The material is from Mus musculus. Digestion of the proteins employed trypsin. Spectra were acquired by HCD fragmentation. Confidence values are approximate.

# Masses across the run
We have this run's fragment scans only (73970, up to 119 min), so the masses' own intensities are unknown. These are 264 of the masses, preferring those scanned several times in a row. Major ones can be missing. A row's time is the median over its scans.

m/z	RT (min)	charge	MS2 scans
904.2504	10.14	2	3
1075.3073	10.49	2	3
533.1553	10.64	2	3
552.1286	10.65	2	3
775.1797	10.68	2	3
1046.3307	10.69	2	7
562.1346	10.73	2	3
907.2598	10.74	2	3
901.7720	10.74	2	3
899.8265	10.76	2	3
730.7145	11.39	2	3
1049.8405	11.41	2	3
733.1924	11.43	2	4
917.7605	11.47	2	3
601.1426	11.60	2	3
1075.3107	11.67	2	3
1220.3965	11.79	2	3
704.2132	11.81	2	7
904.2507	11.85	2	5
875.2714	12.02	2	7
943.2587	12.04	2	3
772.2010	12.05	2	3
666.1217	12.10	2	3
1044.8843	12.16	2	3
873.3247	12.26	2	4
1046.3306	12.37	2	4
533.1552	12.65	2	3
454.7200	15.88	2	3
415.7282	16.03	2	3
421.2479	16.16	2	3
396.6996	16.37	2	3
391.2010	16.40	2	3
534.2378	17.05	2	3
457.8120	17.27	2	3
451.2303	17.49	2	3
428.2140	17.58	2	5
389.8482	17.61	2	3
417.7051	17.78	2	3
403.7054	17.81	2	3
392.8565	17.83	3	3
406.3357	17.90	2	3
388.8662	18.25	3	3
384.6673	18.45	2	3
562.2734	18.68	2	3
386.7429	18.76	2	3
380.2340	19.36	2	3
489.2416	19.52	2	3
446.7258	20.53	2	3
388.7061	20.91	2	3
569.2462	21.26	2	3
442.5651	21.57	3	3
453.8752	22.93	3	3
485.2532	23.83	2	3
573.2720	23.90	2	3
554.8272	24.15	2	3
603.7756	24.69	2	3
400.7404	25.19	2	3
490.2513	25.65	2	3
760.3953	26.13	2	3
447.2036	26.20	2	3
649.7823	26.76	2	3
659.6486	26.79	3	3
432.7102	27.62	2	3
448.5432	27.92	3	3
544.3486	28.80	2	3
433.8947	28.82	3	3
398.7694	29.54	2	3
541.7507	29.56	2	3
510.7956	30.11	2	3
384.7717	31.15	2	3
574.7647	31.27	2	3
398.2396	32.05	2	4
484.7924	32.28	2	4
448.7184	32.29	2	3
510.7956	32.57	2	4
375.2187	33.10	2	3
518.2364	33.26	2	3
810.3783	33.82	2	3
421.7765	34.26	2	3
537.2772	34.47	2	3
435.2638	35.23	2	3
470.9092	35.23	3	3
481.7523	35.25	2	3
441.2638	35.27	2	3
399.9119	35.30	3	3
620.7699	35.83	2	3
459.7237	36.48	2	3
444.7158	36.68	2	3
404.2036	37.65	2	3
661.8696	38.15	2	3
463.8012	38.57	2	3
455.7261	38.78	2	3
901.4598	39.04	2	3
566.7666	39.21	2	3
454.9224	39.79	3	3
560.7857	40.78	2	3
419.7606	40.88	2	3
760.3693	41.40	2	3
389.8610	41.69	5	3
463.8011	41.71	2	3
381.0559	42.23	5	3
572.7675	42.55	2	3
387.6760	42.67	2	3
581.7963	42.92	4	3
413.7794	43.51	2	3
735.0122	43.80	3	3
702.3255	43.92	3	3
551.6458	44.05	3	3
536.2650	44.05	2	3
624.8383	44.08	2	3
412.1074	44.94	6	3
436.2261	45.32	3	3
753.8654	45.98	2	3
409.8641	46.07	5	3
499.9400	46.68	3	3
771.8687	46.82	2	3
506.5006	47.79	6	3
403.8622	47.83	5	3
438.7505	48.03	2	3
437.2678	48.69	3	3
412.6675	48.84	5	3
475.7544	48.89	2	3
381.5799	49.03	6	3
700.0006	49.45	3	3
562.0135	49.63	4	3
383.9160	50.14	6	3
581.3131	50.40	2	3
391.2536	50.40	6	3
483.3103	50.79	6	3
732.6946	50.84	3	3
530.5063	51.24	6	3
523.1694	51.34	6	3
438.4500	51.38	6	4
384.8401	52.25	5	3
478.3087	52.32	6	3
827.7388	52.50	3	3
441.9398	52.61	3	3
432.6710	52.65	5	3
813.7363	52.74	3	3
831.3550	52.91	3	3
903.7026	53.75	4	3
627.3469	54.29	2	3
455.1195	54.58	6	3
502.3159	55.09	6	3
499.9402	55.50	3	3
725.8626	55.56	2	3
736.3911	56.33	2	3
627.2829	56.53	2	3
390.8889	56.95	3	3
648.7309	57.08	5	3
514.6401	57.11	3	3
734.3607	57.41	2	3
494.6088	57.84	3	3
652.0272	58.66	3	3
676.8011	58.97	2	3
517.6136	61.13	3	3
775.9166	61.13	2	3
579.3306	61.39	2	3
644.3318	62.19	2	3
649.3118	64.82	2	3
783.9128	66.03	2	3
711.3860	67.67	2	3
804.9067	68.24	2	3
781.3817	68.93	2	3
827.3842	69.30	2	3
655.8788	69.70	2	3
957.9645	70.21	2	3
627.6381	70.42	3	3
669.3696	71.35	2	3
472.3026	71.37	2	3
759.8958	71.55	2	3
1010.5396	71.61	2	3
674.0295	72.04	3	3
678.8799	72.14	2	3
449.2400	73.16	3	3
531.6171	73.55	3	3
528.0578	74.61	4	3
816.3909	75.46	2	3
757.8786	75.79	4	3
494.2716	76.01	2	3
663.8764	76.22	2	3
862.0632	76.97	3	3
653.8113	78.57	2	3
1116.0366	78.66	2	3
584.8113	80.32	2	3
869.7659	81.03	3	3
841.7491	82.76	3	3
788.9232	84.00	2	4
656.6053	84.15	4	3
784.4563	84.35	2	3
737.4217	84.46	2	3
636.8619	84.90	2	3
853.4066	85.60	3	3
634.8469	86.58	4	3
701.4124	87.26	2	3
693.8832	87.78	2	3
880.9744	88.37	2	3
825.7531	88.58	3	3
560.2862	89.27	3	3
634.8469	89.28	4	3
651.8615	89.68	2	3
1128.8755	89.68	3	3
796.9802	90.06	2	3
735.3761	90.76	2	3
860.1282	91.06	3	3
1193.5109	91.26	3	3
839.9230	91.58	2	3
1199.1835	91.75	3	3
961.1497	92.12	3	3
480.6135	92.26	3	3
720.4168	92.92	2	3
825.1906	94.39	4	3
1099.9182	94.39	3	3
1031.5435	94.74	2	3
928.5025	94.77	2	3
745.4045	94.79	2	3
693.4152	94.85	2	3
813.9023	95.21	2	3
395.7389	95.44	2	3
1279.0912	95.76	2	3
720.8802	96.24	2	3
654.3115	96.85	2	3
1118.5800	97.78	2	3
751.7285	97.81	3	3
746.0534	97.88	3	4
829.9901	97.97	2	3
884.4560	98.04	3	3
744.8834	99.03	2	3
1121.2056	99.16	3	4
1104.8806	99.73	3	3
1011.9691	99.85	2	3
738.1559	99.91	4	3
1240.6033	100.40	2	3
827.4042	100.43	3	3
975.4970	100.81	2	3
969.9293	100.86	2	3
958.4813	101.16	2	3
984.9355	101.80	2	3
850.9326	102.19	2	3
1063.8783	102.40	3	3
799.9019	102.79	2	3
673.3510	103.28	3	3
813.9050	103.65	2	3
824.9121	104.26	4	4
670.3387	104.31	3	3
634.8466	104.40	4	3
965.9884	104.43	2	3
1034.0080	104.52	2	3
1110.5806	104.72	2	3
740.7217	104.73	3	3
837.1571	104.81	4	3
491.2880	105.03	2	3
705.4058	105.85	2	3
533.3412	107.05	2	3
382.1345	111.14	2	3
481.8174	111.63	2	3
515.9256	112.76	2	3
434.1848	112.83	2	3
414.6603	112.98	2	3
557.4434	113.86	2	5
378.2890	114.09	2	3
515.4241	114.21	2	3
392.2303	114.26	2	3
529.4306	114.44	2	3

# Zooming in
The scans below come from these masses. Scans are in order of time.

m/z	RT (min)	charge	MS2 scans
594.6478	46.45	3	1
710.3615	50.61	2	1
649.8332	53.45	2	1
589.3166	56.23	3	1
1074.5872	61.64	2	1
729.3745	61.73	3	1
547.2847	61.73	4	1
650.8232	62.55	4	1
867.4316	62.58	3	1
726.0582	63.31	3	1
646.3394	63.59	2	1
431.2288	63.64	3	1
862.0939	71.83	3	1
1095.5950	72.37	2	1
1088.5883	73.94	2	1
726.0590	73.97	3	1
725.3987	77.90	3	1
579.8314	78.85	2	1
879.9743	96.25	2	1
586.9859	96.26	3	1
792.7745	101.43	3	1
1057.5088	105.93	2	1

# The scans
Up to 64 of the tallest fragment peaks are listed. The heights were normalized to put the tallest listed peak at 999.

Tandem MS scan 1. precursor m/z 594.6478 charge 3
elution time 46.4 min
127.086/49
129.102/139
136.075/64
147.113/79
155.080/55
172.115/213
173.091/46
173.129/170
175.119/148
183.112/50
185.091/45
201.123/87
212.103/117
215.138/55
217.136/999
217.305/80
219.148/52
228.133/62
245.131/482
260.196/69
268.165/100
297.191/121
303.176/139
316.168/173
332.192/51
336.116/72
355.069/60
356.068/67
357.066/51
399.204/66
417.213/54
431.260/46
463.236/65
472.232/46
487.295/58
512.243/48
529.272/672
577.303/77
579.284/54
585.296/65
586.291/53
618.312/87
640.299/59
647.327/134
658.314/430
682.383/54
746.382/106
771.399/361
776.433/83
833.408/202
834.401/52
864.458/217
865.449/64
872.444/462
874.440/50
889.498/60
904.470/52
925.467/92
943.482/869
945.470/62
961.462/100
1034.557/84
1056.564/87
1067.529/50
Suggested sequence: KGVYLTNIM[+15.9949]PQGVAM[+15.9949]K
Conf.: 0.90
Matched peaks:
129.102  y1-H2O
136.075  immonium Y
147.113  y1
268.165  b3-NH3
682.383  y7-CH4SO
746.382  y7
776.433  b7
889.498  b8
Further peaks fit a co-eluting peptide: MLATLEPEQR/2 at m/z 594.31, with y1 175.119, b2 245.131, y2 303.176, b3 316.168, b4 417.213, y4 529.272, y5 658.314, y6 771.399, y7 872.444, y8 943.482, y9 1056.564

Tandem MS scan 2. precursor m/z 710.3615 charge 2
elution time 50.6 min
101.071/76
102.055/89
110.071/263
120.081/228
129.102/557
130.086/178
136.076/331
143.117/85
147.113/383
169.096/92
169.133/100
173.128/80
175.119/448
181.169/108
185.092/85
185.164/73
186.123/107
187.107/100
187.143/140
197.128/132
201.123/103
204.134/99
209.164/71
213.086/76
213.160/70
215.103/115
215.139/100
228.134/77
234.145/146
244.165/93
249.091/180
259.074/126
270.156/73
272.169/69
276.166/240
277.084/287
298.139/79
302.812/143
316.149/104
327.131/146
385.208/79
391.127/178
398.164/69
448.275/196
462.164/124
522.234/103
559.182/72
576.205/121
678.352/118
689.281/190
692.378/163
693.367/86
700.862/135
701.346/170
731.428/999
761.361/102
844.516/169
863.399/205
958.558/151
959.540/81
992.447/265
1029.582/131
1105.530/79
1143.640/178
Suggested sequence: M[+15.9949]ENANIPSVTLSK
Conf.: 0.99
Matched peaks:
102.055  immonium E
129.102  y1-H2O
130.086  y1-NH3
147.113  y1
213.086  b2-CH4SO
234.145  y2
249.091  a2
259.074  b2-H2O
277.084  b2
327.131  b3-CH4SO
385.208  internal-PSVT
391.127  b3
398.164  b4-CH4SO
448.275  y4
462.164  b4
559.182  b5-NH3
576.205  b5
689.281  b6
701.346  precursor-H2O^2
731.428  y7
844.516  y8
958.558  y9
1029.582  y10
1143.640  y11

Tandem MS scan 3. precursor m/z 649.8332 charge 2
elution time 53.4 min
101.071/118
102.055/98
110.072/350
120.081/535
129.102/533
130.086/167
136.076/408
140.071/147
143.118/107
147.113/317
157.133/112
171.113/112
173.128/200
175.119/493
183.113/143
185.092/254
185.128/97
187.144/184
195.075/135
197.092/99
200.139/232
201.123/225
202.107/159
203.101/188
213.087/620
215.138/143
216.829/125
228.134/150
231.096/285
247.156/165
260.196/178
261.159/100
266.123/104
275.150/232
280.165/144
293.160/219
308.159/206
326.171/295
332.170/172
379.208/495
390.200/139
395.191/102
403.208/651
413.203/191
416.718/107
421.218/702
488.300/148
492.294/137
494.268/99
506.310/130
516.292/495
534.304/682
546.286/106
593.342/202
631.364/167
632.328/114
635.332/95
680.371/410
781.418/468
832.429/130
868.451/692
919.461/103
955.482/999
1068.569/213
Suggested sequence: ETLSSTSTLGFR
Conf.: 0.99
Matched peaks:
102.055  a1
120.081  immonium F
175.119  y1
203.101  a2
213.087  b2-H2O
231.096  b2
326.171  b3-H2O
379.208  y3
413.203  b4-H2O
492.294  y4
593.342  y5
680.371  y6
781.418  y7
868.451  y8
955.482  y9
1068.569  y10

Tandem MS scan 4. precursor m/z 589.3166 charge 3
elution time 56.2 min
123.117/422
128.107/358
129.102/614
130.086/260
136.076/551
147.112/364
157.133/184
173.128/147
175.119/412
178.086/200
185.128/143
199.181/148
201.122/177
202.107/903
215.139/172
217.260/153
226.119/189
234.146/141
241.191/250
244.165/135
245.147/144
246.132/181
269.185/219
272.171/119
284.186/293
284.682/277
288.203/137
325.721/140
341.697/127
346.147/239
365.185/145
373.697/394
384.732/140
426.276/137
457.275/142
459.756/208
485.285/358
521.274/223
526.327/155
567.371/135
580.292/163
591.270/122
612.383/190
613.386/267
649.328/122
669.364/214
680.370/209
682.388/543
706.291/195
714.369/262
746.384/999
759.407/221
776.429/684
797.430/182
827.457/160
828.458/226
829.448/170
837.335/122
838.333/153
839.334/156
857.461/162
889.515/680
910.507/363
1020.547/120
Relative to scan 1, this peptide measures about 15.99 Da lighter. The peaks in common include that scan's b7, b8, y1 and y7.
Suggested sequence: KGVYLTNIMPQGVAM[+15.9949]K
Conf.: 0.90
Matched peaks:
129.102  y1-H2O
130.086  y1-NH3
136.076  immonium Y
147.112  y1
272.171  b5-H2O^2
341.697  y7-CH4SO^2
365.185  y3
373.697  y7^2
457.275  y5-CH4SO
521.274  y5
649.328  y6
682.388  y7-CH4SO
746.384  y7
759.407  b7-NH3
776.429  b7
889.515  b8
1020.547  b9

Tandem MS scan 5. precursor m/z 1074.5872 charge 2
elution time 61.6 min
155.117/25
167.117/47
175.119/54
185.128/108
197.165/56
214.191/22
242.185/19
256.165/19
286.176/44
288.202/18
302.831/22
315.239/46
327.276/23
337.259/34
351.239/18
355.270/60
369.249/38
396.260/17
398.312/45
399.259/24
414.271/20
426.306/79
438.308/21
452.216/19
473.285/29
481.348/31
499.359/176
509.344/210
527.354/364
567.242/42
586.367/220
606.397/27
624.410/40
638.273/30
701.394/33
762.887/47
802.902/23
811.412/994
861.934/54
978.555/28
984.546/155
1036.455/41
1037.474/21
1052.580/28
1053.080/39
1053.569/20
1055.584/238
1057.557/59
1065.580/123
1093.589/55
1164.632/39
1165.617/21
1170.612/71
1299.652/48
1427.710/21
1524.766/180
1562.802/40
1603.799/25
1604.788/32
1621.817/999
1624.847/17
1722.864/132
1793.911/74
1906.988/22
Suggested sequence: KILATPPQEDAPSVDIANIR
Conf.: 0.98
Matched peaks:
175.119  y1
185.128  internal-LA
214.191  a2
242.185  b2
286.176  internal-LAT
288.202  y2
327.276  a3
337.259  b3-H2O
355.270  b3
398.312  a4
399.259  internal-ILAT
426.306  b4
452.216  internal-PPQE
473.285  y4
499.359  a5
509.344  b5-H2O
527.354  b5
567.242  internal-PPQED
586.367  y5
606.397  b6-H2O
624.410  b6
638.273  internal-PPQEDA
701.394  y6
762.887  y14^2
802.902  y15-NH3^2
811.412  y15^2
861.934  y16^2
978.555  b9
984.546  y9
1055.584  y10
1065.580  precursor-H2O^2
1093.589  b10
1164.632  b11
1170.612  y11
1299.652  y12
1427.710  y13
1524.766  y14
1562.802  b15
1603.799  y15-H2O
1604.788  y15-NH3
1621.817  y15
1722.864  y16
1793.911  y17
1906.988  y18

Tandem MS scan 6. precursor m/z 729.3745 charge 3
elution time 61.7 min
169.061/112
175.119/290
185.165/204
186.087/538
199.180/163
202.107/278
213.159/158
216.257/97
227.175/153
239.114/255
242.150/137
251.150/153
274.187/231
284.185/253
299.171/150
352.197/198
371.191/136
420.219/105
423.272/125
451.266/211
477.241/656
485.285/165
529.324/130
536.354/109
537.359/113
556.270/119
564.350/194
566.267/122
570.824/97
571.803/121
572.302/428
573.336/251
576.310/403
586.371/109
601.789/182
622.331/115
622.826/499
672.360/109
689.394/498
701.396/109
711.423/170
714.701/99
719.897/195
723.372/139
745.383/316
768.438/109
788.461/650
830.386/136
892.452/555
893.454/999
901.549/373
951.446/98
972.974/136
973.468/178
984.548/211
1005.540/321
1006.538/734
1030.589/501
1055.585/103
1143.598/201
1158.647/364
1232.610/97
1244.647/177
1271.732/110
Suggested sequence: KILATPPQEDAPSVDIANIR and a calcium ion in place of two protons (+37.947 Da), position not fixed by the fragments
Conf.: 0.40
Matched peaks:
175.119  y1
566.267  b10^2
586.371  y5
601.789  b11^2
701.396  y6
723.372  precursor-H2O^3
830.386  y15^2
972.974  y18^2
973.468  y18^2 M+1
984.548  y9
1055.585  y10

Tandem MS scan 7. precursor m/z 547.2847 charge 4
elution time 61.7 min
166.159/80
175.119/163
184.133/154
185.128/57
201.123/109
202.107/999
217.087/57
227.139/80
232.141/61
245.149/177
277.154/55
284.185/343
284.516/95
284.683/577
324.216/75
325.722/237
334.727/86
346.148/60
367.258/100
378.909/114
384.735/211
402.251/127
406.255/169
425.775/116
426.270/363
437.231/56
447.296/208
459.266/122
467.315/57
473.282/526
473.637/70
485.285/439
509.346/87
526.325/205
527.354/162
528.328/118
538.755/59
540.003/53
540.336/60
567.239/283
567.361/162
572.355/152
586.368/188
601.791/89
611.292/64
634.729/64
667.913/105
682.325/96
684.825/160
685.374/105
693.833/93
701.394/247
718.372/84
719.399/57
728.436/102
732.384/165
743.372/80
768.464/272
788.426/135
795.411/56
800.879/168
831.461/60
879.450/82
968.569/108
Suggested sequence: KILATPPQEDAPSVDIANIR plus a calcium ion in place of two protons (+37.947 Da), site not determined
Conf.: 0.40
Matched peaks:
175.119  y1
473.282  y4
509.346  b5-H2O
527.354  b5
586.368  y5
601.791  b11^2
684.825  b13-H2O^2
693.833  b13^2
701.394  y6
743.372  b14^2
800.879  b15^2

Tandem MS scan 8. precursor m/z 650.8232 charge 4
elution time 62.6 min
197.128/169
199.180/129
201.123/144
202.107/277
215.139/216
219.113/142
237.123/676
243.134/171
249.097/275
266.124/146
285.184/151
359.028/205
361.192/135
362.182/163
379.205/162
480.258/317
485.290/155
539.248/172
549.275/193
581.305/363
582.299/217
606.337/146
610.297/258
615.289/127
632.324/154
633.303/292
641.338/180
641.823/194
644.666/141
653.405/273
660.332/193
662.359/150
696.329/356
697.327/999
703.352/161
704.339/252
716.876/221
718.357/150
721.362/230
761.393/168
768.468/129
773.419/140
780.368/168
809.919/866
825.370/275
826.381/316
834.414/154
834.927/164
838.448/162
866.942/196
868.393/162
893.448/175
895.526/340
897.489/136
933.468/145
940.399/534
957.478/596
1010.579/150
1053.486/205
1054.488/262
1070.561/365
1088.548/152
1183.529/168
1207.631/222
Suggested sequence: QHILNDM[+15.9949]NPSNLHLFISAYNSR
Conf.: 0.99
Matched peaks:
249.097  b2-NH3
266.124  b2
362.182  b3-NH3
379.205  b3
549.275  internal-PSNLH
606.337  b5
610.297  y5
662.359  internal-PSNLHL
697.327  y6
703.352  b6-H2O
704.339  b6-NH3
721.362  b6
761.393  y13^2
809.919  y14^2
866.942  y15^2
868.393  b7
957.478  y8
1070.561  y9
1207.631  y10

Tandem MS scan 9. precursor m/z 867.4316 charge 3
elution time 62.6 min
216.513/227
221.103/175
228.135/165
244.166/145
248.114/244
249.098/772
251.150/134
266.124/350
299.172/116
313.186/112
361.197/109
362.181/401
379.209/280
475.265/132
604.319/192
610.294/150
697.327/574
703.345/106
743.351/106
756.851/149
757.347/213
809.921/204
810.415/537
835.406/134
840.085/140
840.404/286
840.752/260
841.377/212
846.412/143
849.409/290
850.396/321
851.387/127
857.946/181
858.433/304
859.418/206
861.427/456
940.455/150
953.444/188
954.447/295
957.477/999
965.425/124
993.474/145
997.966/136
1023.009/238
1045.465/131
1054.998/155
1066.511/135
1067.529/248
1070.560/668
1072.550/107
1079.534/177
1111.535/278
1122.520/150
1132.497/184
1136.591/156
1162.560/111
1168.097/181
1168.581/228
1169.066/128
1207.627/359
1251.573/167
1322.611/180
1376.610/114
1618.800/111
The same neutral mass as scan 8, in a different charge state and at about the same time. Shared peaks include scan 8's b2, b3, y5, y6, y8, y9, y10 and y14^2.
Suggested sequence: QHILNDM[+15.9949]NPSNLHLFISAYNSR
Conf.: 0.99
Matched peaks:
228.135  internal-LN
248.114  b2-H2O
249.098  b2-NH3
251.150  internal-HI
266.124  b2
361.197  b3-H2O
362.181  b3-NH3
379.209  b3
475.265  b4-NH3
604.319  y10^2
610.294  y5
697.327  y6
703.345  b6-H2O
756.851  b13-H2O^2
757.347  b13-NH3^2
809.921  y14^2
810.415  y7
850.396  b7-H2O
851.387  b7-NH3
857.946  y15-H2O^2
858.433  y15-NH3^2
861.427  precursor-H2O^3
940.455  y16^2
957.477  y8
965.425  b8-NH3
997.966  y17^2
1023.009  b18-NH3^2
1054.998  y18^2
1070.560  y9
1079.534  y19-CH4SO^2
1111.535  y19^2
1168.097  y20^2
1207.627  y10
1376.610  b12-NH3

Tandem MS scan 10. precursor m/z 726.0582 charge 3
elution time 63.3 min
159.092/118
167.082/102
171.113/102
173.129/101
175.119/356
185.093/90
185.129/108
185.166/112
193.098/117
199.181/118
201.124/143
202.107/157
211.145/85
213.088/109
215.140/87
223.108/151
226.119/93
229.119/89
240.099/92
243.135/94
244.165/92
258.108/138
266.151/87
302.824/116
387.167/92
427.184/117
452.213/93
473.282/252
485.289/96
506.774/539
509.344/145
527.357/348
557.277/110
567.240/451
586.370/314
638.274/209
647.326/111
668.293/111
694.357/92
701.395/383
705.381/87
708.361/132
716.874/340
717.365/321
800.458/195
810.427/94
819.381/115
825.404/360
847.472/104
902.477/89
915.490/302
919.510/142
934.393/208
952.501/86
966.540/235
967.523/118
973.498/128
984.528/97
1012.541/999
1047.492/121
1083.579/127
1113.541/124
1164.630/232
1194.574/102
Suggested sequence: KILATPPQEDAPS[+27.9949]VDIANIR
Conf.: 0.40
Matched peaks:
175.119  y1
185.093  internal-PS[+27.9949]-CO
185.129  internal-LA
201.124  internal-DI-CO
213.088  internal-PS[+27.9949]
226.119  internal-PQ
229.119  internal-DI
240.099  internal-QE-H2O
258.108  internal-QE
427.184  internal-PS[+27.9949]VD
452.213  internal-PPQE
473.282  y4
506.774  y9^2
509.344  b5-H2O
527.357  b5
567.240  internal-PPQED
586.370  y5
638.274  internal-PPQEDA
701.395  y6
800.458  y7
825.404  y15^2
915.490  y8
1012.541  y9
1083.579  y10
1164.630  b11

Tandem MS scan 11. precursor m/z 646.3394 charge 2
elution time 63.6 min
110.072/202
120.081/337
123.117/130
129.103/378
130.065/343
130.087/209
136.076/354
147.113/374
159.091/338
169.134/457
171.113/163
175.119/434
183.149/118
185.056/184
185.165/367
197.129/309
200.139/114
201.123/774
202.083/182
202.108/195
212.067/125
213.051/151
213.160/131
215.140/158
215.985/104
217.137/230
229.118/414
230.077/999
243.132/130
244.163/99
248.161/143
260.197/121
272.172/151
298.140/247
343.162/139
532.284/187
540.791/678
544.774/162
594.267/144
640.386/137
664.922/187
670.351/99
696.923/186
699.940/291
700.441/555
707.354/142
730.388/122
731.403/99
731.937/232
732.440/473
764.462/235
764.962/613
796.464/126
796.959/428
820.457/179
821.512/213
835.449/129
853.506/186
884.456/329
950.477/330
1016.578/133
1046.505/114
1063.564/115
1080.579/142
Suggested sequence: DLIDKIC[+57.0215]WTK
Conf.: 0.99
Matched peaks:
129.103  y1-H2O
130.087  y1-NH3
147.113  y1
159.091  immonium W
201.123  a2
229.118  b2
248.161  y2
532.284  y8^2
594.267  y4
707.354  y5
835.449  y6
950.477  y7
1063.564  y8

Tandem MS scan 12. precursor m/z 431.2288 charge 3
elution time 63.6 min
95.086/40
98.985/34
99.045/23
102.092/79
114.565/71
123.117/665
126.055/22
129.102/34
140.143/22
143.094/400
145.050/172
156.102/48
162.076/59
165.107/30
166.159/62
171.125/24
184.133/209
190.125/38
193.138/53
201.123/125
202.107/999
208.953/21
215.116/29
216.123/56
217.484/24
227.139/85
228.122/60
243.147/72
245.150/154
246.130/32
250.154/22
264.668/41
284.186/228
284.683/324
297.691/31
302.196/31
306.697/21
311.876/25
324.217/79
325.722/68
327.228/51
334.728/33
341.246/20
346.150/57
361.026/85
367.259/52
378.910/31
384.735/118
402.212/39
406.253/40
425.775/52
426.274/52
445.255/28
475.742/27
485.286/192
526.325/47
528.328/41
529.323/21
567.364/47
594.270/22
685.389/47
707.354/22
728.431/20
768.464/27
Suggested sequence: DLIDKIC[+57.0215]WTK
Conf.: 0.90
Matched peaks:
129.102  y1-H2O
201.123  a2
475.742  y7^2
594.270  y4
707.354  y5

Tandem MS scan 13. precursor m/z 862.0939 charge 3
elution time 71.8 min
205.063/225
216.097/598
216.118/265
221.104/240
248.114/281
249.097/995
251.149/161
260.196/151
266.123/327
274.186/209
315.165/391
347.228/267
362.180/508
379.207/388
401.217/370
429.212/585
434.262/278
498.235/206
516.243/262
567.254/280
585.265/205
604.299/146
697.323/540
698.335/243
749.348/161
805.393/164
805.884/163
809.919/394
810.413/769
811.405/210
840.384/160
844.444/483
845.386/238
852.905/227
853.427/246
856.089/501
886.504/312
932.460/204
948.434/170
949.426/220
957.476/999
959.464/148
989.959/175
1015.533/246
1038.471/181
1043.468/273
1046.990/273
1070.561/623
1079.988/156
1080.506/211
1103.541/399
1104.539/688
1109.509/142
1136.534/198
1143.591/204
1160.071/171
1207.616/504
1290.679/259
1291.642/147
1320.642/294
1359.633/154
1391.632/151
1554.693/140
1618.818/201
Relative to scan 8, the neutral mass is about 16.00 Da lighter. Shared peaks include scan 8's b2, b3, y6, y8, y9, y10 and y14^2.
Suggested sequence: QHILNDMNPSNLHLFISAYNSR
Conf.: 0.99
Matched peaks:
248.114  b2-H2O
249.097  b2-NH3
251.149  internal-HI
266.123  b2
315.165  internal-SNL
362.180  b3-NH3
379.207  b3
567.254  b10-NH3^2
697.323  y6
749.348  b13-NH3^2
805.393  b14-H2O^2
805.884  b14-NH3^2
809.919  y14^2
810.413  y7
856.089  precursor-H2O^3
932.460  y16^2
948.434  b8-H2O
949.426  b8-NH3
957.476  y8
989.959  y17^2
1038.471  y18-NH3^2
1046.990  y18^2
1070.561  y9
1103.541  y19^2
1160.071  y20^2
1207.616  y10
1359.633  b12-H2O
1618.818  y14

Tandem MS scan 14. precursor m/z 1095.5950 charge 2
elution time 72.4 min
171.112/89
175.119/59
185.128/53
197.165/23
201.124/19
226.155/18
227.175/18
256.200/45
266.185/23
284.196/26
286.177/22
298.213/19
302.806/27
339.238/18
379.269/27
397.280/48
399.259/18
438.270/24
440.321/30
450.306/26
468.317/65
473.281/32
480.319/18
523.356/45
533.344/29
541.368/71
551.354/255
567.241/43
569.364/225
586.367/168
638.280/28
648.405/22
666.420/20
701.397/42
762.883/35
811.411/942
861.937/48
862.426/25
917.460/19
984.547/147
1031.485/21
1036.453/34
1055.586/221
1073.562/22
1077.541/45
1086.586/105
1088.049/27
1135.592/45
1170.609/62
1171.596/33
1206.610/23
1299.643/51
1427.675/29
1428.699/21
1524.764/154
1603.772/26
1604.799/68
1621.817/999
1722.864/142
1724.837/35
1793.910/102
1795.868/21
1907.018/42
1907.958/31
Relative to scan 5, this peptide measures about 42.02 Da heavier. Shared peaks include scan 5's y12, y14, y14^2, y15, y15^2, y16, y16^2 and y17. Moved by the same mass: scan 5's b2 to 284.196, b3 to 397.280, b4 to 468.317, b5 to 569.364, b6 to 666.420.
Suggested sequence: [+42.0106]-KILATPPQEDAPSVDIANIR
Conf.: 0.80
Close rivals: K[+42.0106]ILATPPQEDAPSVDIANIR (0.05)
Matched peaks, assuming the first:
171.112  b1
175.119  y1
185.128  internal-LA
227.175  internal-IL
256.200  a2
266.185  b2-H2O
284.196  b2
286.177  internal-LAT
298.213  internal-ILA
379.269  b3-H2O
397.280  b3
399.259  internal-ILAT
440.321  a4
450.306  b4-H2O
468.317  b4
473.281  y4
541.368  a5
551.354  b5-H2O
567.241  internal-PPQED
569.364  b5
586.367  y5
638.280  internal-PPQEDA
648.405  b6-H2O
666.420  b6
701.397  y6
762.883  y14^2
811.411  y15^2
861.937  y16^2
984.547  y9
1055.586  y10
1086.586  precursor-H2O^2
1135.592  b10
1170.609  y11
1299.643  y12
1524.764  y14
1604.799  b15
1621.817  y15
1722.864  y16
1793.910  y17

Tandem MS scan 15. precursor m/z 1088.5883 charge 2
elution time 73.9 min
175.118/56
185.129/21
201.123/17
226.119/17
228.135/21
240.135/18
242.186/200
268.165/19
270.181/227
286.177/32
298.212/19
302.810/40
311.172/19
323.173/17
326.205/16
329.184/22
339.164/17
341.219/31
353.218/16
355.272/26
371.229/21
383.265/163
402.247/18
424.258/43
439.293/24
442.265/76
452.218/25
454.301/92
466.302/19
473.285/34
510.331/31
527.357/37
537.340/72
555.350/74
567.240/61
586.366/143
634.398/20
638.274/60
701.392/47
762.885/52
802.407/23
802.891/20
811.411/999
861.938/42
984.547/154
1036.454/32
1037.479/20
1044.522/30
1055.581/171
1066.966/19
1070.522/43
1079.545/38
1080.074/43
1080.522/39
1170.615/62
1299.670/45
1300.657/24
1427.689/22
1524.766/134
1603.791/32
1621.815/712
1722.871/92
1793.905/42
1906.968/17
Against scan 5, the neutral mass is about 28.00 Da heavier. The peaks in common include that scan's y14, y14^2, y15, y15^2, y16, y16^2, y17 and y18. Shifted by that mass: scan 5's b2 to 270.181, b3 to 383.265, b4 to 454.301, b5 to 555.350.
Suggested sequence: K[+27.9949]ILATPPQEDAPSVDIANIR
Conf.: 0.90
Matched peaks:
175.118  y1
185.129  internal-LA
226.119  internal-PQ
228.135  internal-NI
242.186  a2
268.165  internal-LAT-H2O
270.181  b2
286.177  internal-LAT
298.212  internal-ILA
323.173  internal-PPQ
355.272  a3
383.265  b3
402.247  y3
454.301  b4
473.285  y4
527.357  a5
537.340  b5-H2O
555.350  b5
567.240  internal-PPQED
586.366  y5
634.398  b6-H2O
638.274  internal-PPQEDA
701.392  y6
762.885  y14^2
802.407  y15-H2O^2
802.891  y15-NH3^2
811.411  y15^2
861.938  y16^2
984.547  y9
1055.581  y10
1080.074  precursor-NH3^2
1170.615  y11
1524.766  y14
1603.791  y15-H2O
1621.815  y15
1722.871  y16
1793.905  y17
1906.968  y18

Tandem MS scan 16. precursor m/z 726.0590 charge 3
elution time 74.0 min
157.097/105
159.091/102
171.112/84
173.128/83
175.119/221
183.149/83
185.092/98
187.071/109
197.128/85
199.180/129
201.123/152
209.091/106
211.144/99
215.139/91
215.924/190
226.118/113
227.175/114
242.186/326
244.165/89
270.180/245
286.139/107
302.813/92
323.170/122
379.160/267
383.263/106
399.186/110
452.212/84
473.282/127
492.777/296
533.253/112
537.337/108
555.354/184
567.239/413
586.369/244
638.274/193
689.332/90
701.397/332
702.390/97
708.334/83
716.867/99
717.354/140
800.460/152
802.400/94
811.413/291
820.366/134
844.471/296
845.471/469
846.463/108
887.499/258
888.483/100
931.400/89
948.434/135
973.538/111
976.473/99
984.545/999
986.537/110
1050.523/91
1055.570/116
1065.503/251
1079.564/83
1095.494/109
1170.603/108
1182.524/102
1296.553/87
The same neutral mass as scan 15, in a different charge state and at about the same time. Shared peaks include scan 15's y1, y4, y5, y6, y9, y10, y11 and y15^2.
Suggested sequence: K[+27.9949]ILATPPQEDAPSVDIANIR
Conf.: 0.60
Close rivals: [+27.9949]-KILATPPQEDAPSVDIANIR (0.25)
Matched peaks, assuming the first:
157.097  internal-PS-CO
175.119  y1
185.092  internal-PS
187.071  internal-DA
199.180  internal-IL-CO
226.118  internal-PQ
227.175  internal-IL
242.186  a2
270.180  b2
323.170  internal-PPQ
383.263  b3
399.186  internal-PSVD
452.212  internal-PPQE
473.282  y4
492.777  y9^2
537.337  b5-H2O
555.354  b5
567.239  internal-PPQED
586.369  y5
638.274  internal-PPQEDA
701.397  y6
800.460  y7
802.400  y15-H2O^2
811.413  y15^2
887.499  y8
984.545  y9
1055.570  y10
1170.603  y11

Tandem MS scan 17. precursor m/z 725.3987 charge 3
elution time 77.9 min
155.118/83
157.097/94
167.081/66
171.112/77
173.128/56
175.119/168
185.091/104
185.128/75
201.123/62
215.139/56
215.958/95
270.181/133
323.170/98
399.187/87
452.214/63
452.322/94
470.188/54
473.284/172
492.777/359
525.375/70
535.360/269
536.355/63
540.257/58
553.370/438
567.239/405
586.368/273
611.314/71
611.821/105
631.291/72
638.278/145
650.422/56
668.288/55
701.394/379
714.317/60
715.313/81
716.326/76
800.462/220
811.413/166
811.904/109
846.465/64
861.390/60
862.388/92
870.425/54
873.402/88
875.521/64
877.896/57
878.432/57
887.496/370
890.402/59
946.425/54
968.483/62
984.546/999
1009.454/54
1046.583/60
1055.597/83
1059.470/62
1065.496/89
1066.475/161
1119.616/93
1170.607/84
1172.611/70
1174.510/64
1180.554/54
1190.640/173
Compared with scan 5, this peptide measures about 26.01 Da heavier. Recurring here: that scan's y1, y4, y5, y6, y9, y11 and y15^2. Shifted by that mass: that scan's b4 to 452.322, b5 to 553.370, b6 to 650.422, b11 to 1190.640.
Suggested sequence: [+26.0157]-KILATPPQEDAPSVDIANIR
Conf.: 0.85
Matched peaks:
155.118  b1
157.097  internal-PS-CO
167.081  internal-PS-H2O
175.119  y1
185.091  internal-PS
185.128  internal-LA
323.170  internal-PPQ
399.187  internal-PSVD
452.214  internal-PPQE
452.322  b4
470.188  internal-PQED
473.284  y4
492.777  y9^2
525.375  a5
535.360  b5-H2O
553.370  b5
567.239  internal-PPQED
586.368  y5
638.278  internal-PPQEDA
650.422  b6
701.394  y6
800.462  y7
811.413  y15^2
887.496  y8
984.546  y9
1170.607  y11
1190.640  b11

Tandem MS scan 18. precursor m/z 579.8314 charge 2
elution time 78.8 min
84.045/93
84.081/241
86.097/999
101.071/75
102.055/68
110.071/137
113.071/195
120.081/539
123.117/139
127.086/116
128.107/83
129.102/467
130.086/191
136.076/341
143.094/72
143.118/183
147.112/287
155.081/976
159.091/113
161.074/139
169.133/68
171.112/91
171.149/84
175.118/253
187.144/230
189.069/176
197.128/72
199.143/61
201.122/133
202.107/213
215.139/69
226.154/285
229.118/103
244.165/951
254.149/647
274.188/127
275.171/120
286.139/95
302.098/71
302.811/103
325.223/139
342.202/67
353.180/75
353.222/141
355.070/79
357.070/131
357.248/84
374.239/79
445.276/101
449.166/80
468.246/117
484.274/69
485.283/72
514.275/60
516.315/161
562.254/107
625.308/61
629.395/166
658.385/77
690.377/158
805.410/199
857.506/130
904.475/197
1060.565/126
Suggested sequence: GMIDLIAAVQK
Conf.: 0.99
Matched peaks:
84.045  immonium Q-NH3
84.081  immonium K-NH3
86.097  immonium L/I
101.071  immonium Q
129.102  y1-H2O
130.086  y1-NH3
147.112  y1
161.074  a2
189.069  b2
275.171  y2
342.202  internal-IDL
374.239  y3
445.276  y4
516.315  y5
629.395  y6
857.506  y8

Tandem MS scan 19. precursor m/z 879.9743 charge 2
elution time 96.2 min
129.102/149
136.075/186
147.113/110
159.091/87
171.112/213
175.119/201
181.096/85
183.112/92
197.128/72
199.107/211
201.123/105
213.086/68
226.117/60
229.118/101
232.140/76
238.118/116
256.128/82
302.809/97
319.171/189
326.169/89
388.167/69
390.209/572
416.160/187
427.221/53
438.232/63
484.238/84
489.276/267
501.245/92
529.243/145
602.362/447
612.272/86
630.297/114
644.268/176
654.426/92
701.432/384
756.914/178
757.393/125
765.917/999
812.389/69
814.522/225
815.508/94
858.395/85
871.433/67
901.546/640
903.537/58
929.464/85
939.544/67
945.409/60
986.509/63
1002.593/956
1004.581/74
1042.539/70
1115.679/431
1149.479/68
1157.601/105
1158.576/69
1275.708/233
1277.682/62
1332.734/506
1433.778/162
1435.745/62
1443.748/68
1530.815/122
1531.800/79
Suggested sequence: LDPTGC[+57.0215]LTSLVLVASGR
Conf.: 0.99
Matched peaks:
171.112  internal-VA
175.119  y1
181.096  internal-PT-H2O
199.107  internal-PT
201.123  a2
213.086  internal-DP
229.118  b2
232.140  y2
238.118  internal-PTG-H2O
256.128  internal-PTG
319.171  y3
326.169  b3
390.209  y4
416.160  internal-PTGC[+57.0215]
427.221  b4
484.238  b5
489.276  y5
529.243  internal-PTGC[+57.0215]L
602.362  y6
644.268  b6
701.432  y7
756.914  y15-H2O^2
757.393  y15-NH3^2
765.917  y15^2
814.522  y8
858.395  b8
901.546  y9
1002.593  y10
1115.679  y11
1157.601  b11
1275.708  y12
1332.734  y13
1433.778  y14
1530.815  y15

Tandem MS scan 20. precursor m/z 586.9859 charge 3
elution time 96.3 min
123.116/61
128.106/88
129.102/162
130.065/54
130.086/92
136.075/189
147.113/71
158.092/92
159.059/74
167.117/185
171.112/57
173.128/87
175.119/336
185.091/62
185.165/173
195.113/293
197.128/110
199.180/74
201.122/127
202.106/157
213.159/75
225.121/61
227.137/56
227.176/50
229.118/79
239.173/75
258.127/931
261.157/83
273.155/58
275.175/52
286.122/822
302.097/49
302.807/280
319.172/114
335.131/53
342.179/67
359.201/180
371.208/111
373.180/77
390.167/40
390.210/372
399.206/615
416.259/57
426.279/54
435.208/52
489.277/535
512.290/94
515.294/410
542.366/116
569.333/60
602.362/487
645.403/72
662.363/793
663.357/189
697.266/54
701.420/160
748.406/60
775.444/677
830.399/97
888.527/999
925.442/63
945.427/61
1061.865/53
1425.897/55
The same neutral mass as scan 19, in a different charge state and at about the same time. Recurring here: that scan's b2, y1, y3, y4, y5, y6 and y7.
Suggested sequence: LDPTGC[+57.0215]LTSLVLVASGR
Conf.: 0.99
Matched peaks:
158.092  y1-NH3
175.119  y1
201.122  a2
229.118  b2
319.172  y3
373.180  y4-NH3
390.210  y4
489.277  y5
602.362  y6
701.420  y7
945.427  b9

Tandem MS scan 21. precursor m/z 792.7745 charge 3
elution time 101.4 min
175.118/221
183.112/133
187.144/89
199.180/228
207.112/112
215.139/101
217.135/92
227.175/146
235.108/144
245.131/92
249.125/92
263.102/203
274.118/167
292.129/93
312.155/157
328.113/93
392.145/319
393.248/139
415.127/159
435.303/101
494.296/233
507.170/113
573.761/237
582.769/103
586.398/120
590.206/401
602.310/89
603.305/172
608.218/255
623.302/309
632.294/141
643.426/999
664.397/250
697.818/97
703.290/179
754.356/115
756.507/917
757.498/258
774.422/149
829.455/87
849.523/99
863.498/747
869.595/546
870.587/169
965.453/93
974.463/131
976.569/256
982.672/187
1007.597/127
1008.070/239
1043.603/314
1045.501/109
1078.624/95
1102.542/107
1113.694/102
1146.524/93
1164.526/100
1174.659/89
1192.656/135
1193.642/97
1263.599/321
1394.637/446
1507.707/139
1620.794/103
Suggested sequence: GSFASNDIRESVMIIIGALVRK
Conf.: 0.90
Matched peaks:
199.180  internal-II-CO
207.112  internal-SF-CO
217.135  internal-MI-CO
227.175  internal-II
235.108  internal-SF
245.131  internal-MI
274.118  b3-H2O
292.129  b3
435.303  y8^2
573.761  b11-H2O^2
582.769  b11^2
586.398  y5
623.302  b12-H2O^2
632.294  b12^2
643.426  y6
697.818  b13^2
754.356  b14^2
756.507  y7
849.523  y15^2
869.595  y8
982.672  y9
1007.597  y18^2
1146.524  b11-H2O
1164.526  b11
1263.599  b12
1394.637  b13
1507.707  b14
1620.794  b15

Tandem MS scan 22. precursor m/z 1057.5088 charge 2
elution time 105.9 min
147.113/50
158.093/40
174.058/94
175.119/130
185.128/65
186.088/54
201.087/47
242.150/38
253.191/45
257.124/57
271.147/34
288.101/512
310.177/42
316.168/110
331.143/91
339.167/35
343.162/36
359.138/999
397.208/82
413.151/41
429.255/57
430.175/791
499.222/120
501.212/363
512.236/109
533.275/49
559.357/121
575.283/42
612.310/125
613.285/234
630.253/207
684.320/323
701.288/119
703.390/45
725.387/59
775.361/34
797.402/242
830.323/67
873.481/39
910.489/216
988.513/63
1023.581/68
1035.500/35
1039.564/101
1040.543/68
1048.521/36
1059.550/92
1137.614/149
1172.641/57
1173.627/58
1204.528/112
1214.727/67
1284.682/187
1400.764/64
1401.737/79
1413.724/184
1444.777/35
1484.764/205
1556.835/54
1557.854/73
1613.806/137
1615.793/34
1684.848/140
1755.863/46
Suggested sequence: [+42.0106]-MNAAAEAEFNILLATDSYK
Conf.: 0.99
Matched peaks:
147.113  y1
158.093  internal-NA-CO
174.058  b1
185.128  internal-LA
186.088  internal-NA
201.087  internal-AE
257.124  internal-NAA
288.101  b2
310.177  y2
331.143  a3
343.162  internal-AAAE
359.138  b3
397.208  y3
413.151  b4-NH3
430.175  b4
501.212  b5
512.236  y4
613.285  y5
630.253  b6
684.320  y6
701.288  b7
797.402  y7
910.489  y8
1023.581  y9
1137.614  y10
1204.528  b11
1284.682  y11
1413.724  y12
1484.764  y13
1613.806  y14
1684.848  y15

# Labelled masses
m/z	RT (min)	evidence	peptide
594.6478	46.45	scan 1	KGVYLTNIM[+15.9949]PQGVAM[+15.9949]K
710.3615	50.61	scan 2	M[+15.9949]ENANIPSVTLSK
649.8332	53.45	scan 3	ETLSSTSTLGFR
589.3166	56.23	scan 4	KGVYLTNIMPQGVAM[+15.9949]K
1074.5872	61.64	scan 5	KILATPPQEDAPSVDIANIR
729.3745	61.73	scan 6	KILATPPQEDAPSVDIANIR, carrying a calcium ion in place of two protons (+37.947 Da) at an undetermined site (only a guess)
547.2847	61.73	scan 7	KILATPPQEDAPSVDIANIR with a calcium ion in place of two protons (+37.947 Da) (unlocalised) (only a guess)
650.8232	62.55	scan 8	QHILNDM[+15.9949]NPSNLHLFISAYNSR
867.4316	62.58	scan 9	QHILNDM[+15.9949]NPSNLHLFISAYNSR
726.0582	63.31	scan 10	KILATPPQEDAPS[+27.9949]VDIANIR (only a guess)
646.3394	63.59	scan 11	DLIDKIC[+57.0215]WTK
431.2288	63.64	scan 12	DLIDKIC[+57.0215]WTK
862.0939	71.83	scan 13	QHILNDMNPSNLHLFISAYNSR
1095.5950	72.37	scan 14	[+42.0106]-KILATPPQEDAPSVDIANIR (site uncertain)
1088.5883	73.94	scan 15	K[+27.9949]ILATPPQEDAPSVDIANIR
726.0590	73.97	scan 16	K[+27.9949]ILATPPQEDAPSVDIANIR (site uncertain)
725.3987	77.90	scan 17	[+26.0157]-KILATPPQEDAPSVDIANIR
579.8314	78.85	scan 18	GMIDLIAAVQK
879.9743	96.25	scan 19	LDPTGC[+57.0215]LTSLVLVASGR
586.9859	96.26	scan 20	LDPTGC[+57.0215]LTSLVLVASGR
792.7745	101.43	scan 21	GSFASNDIRESVMIIIGALVRK
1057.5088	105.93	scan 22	[+42.0106]-MNAAAEAEFNILLATDSYK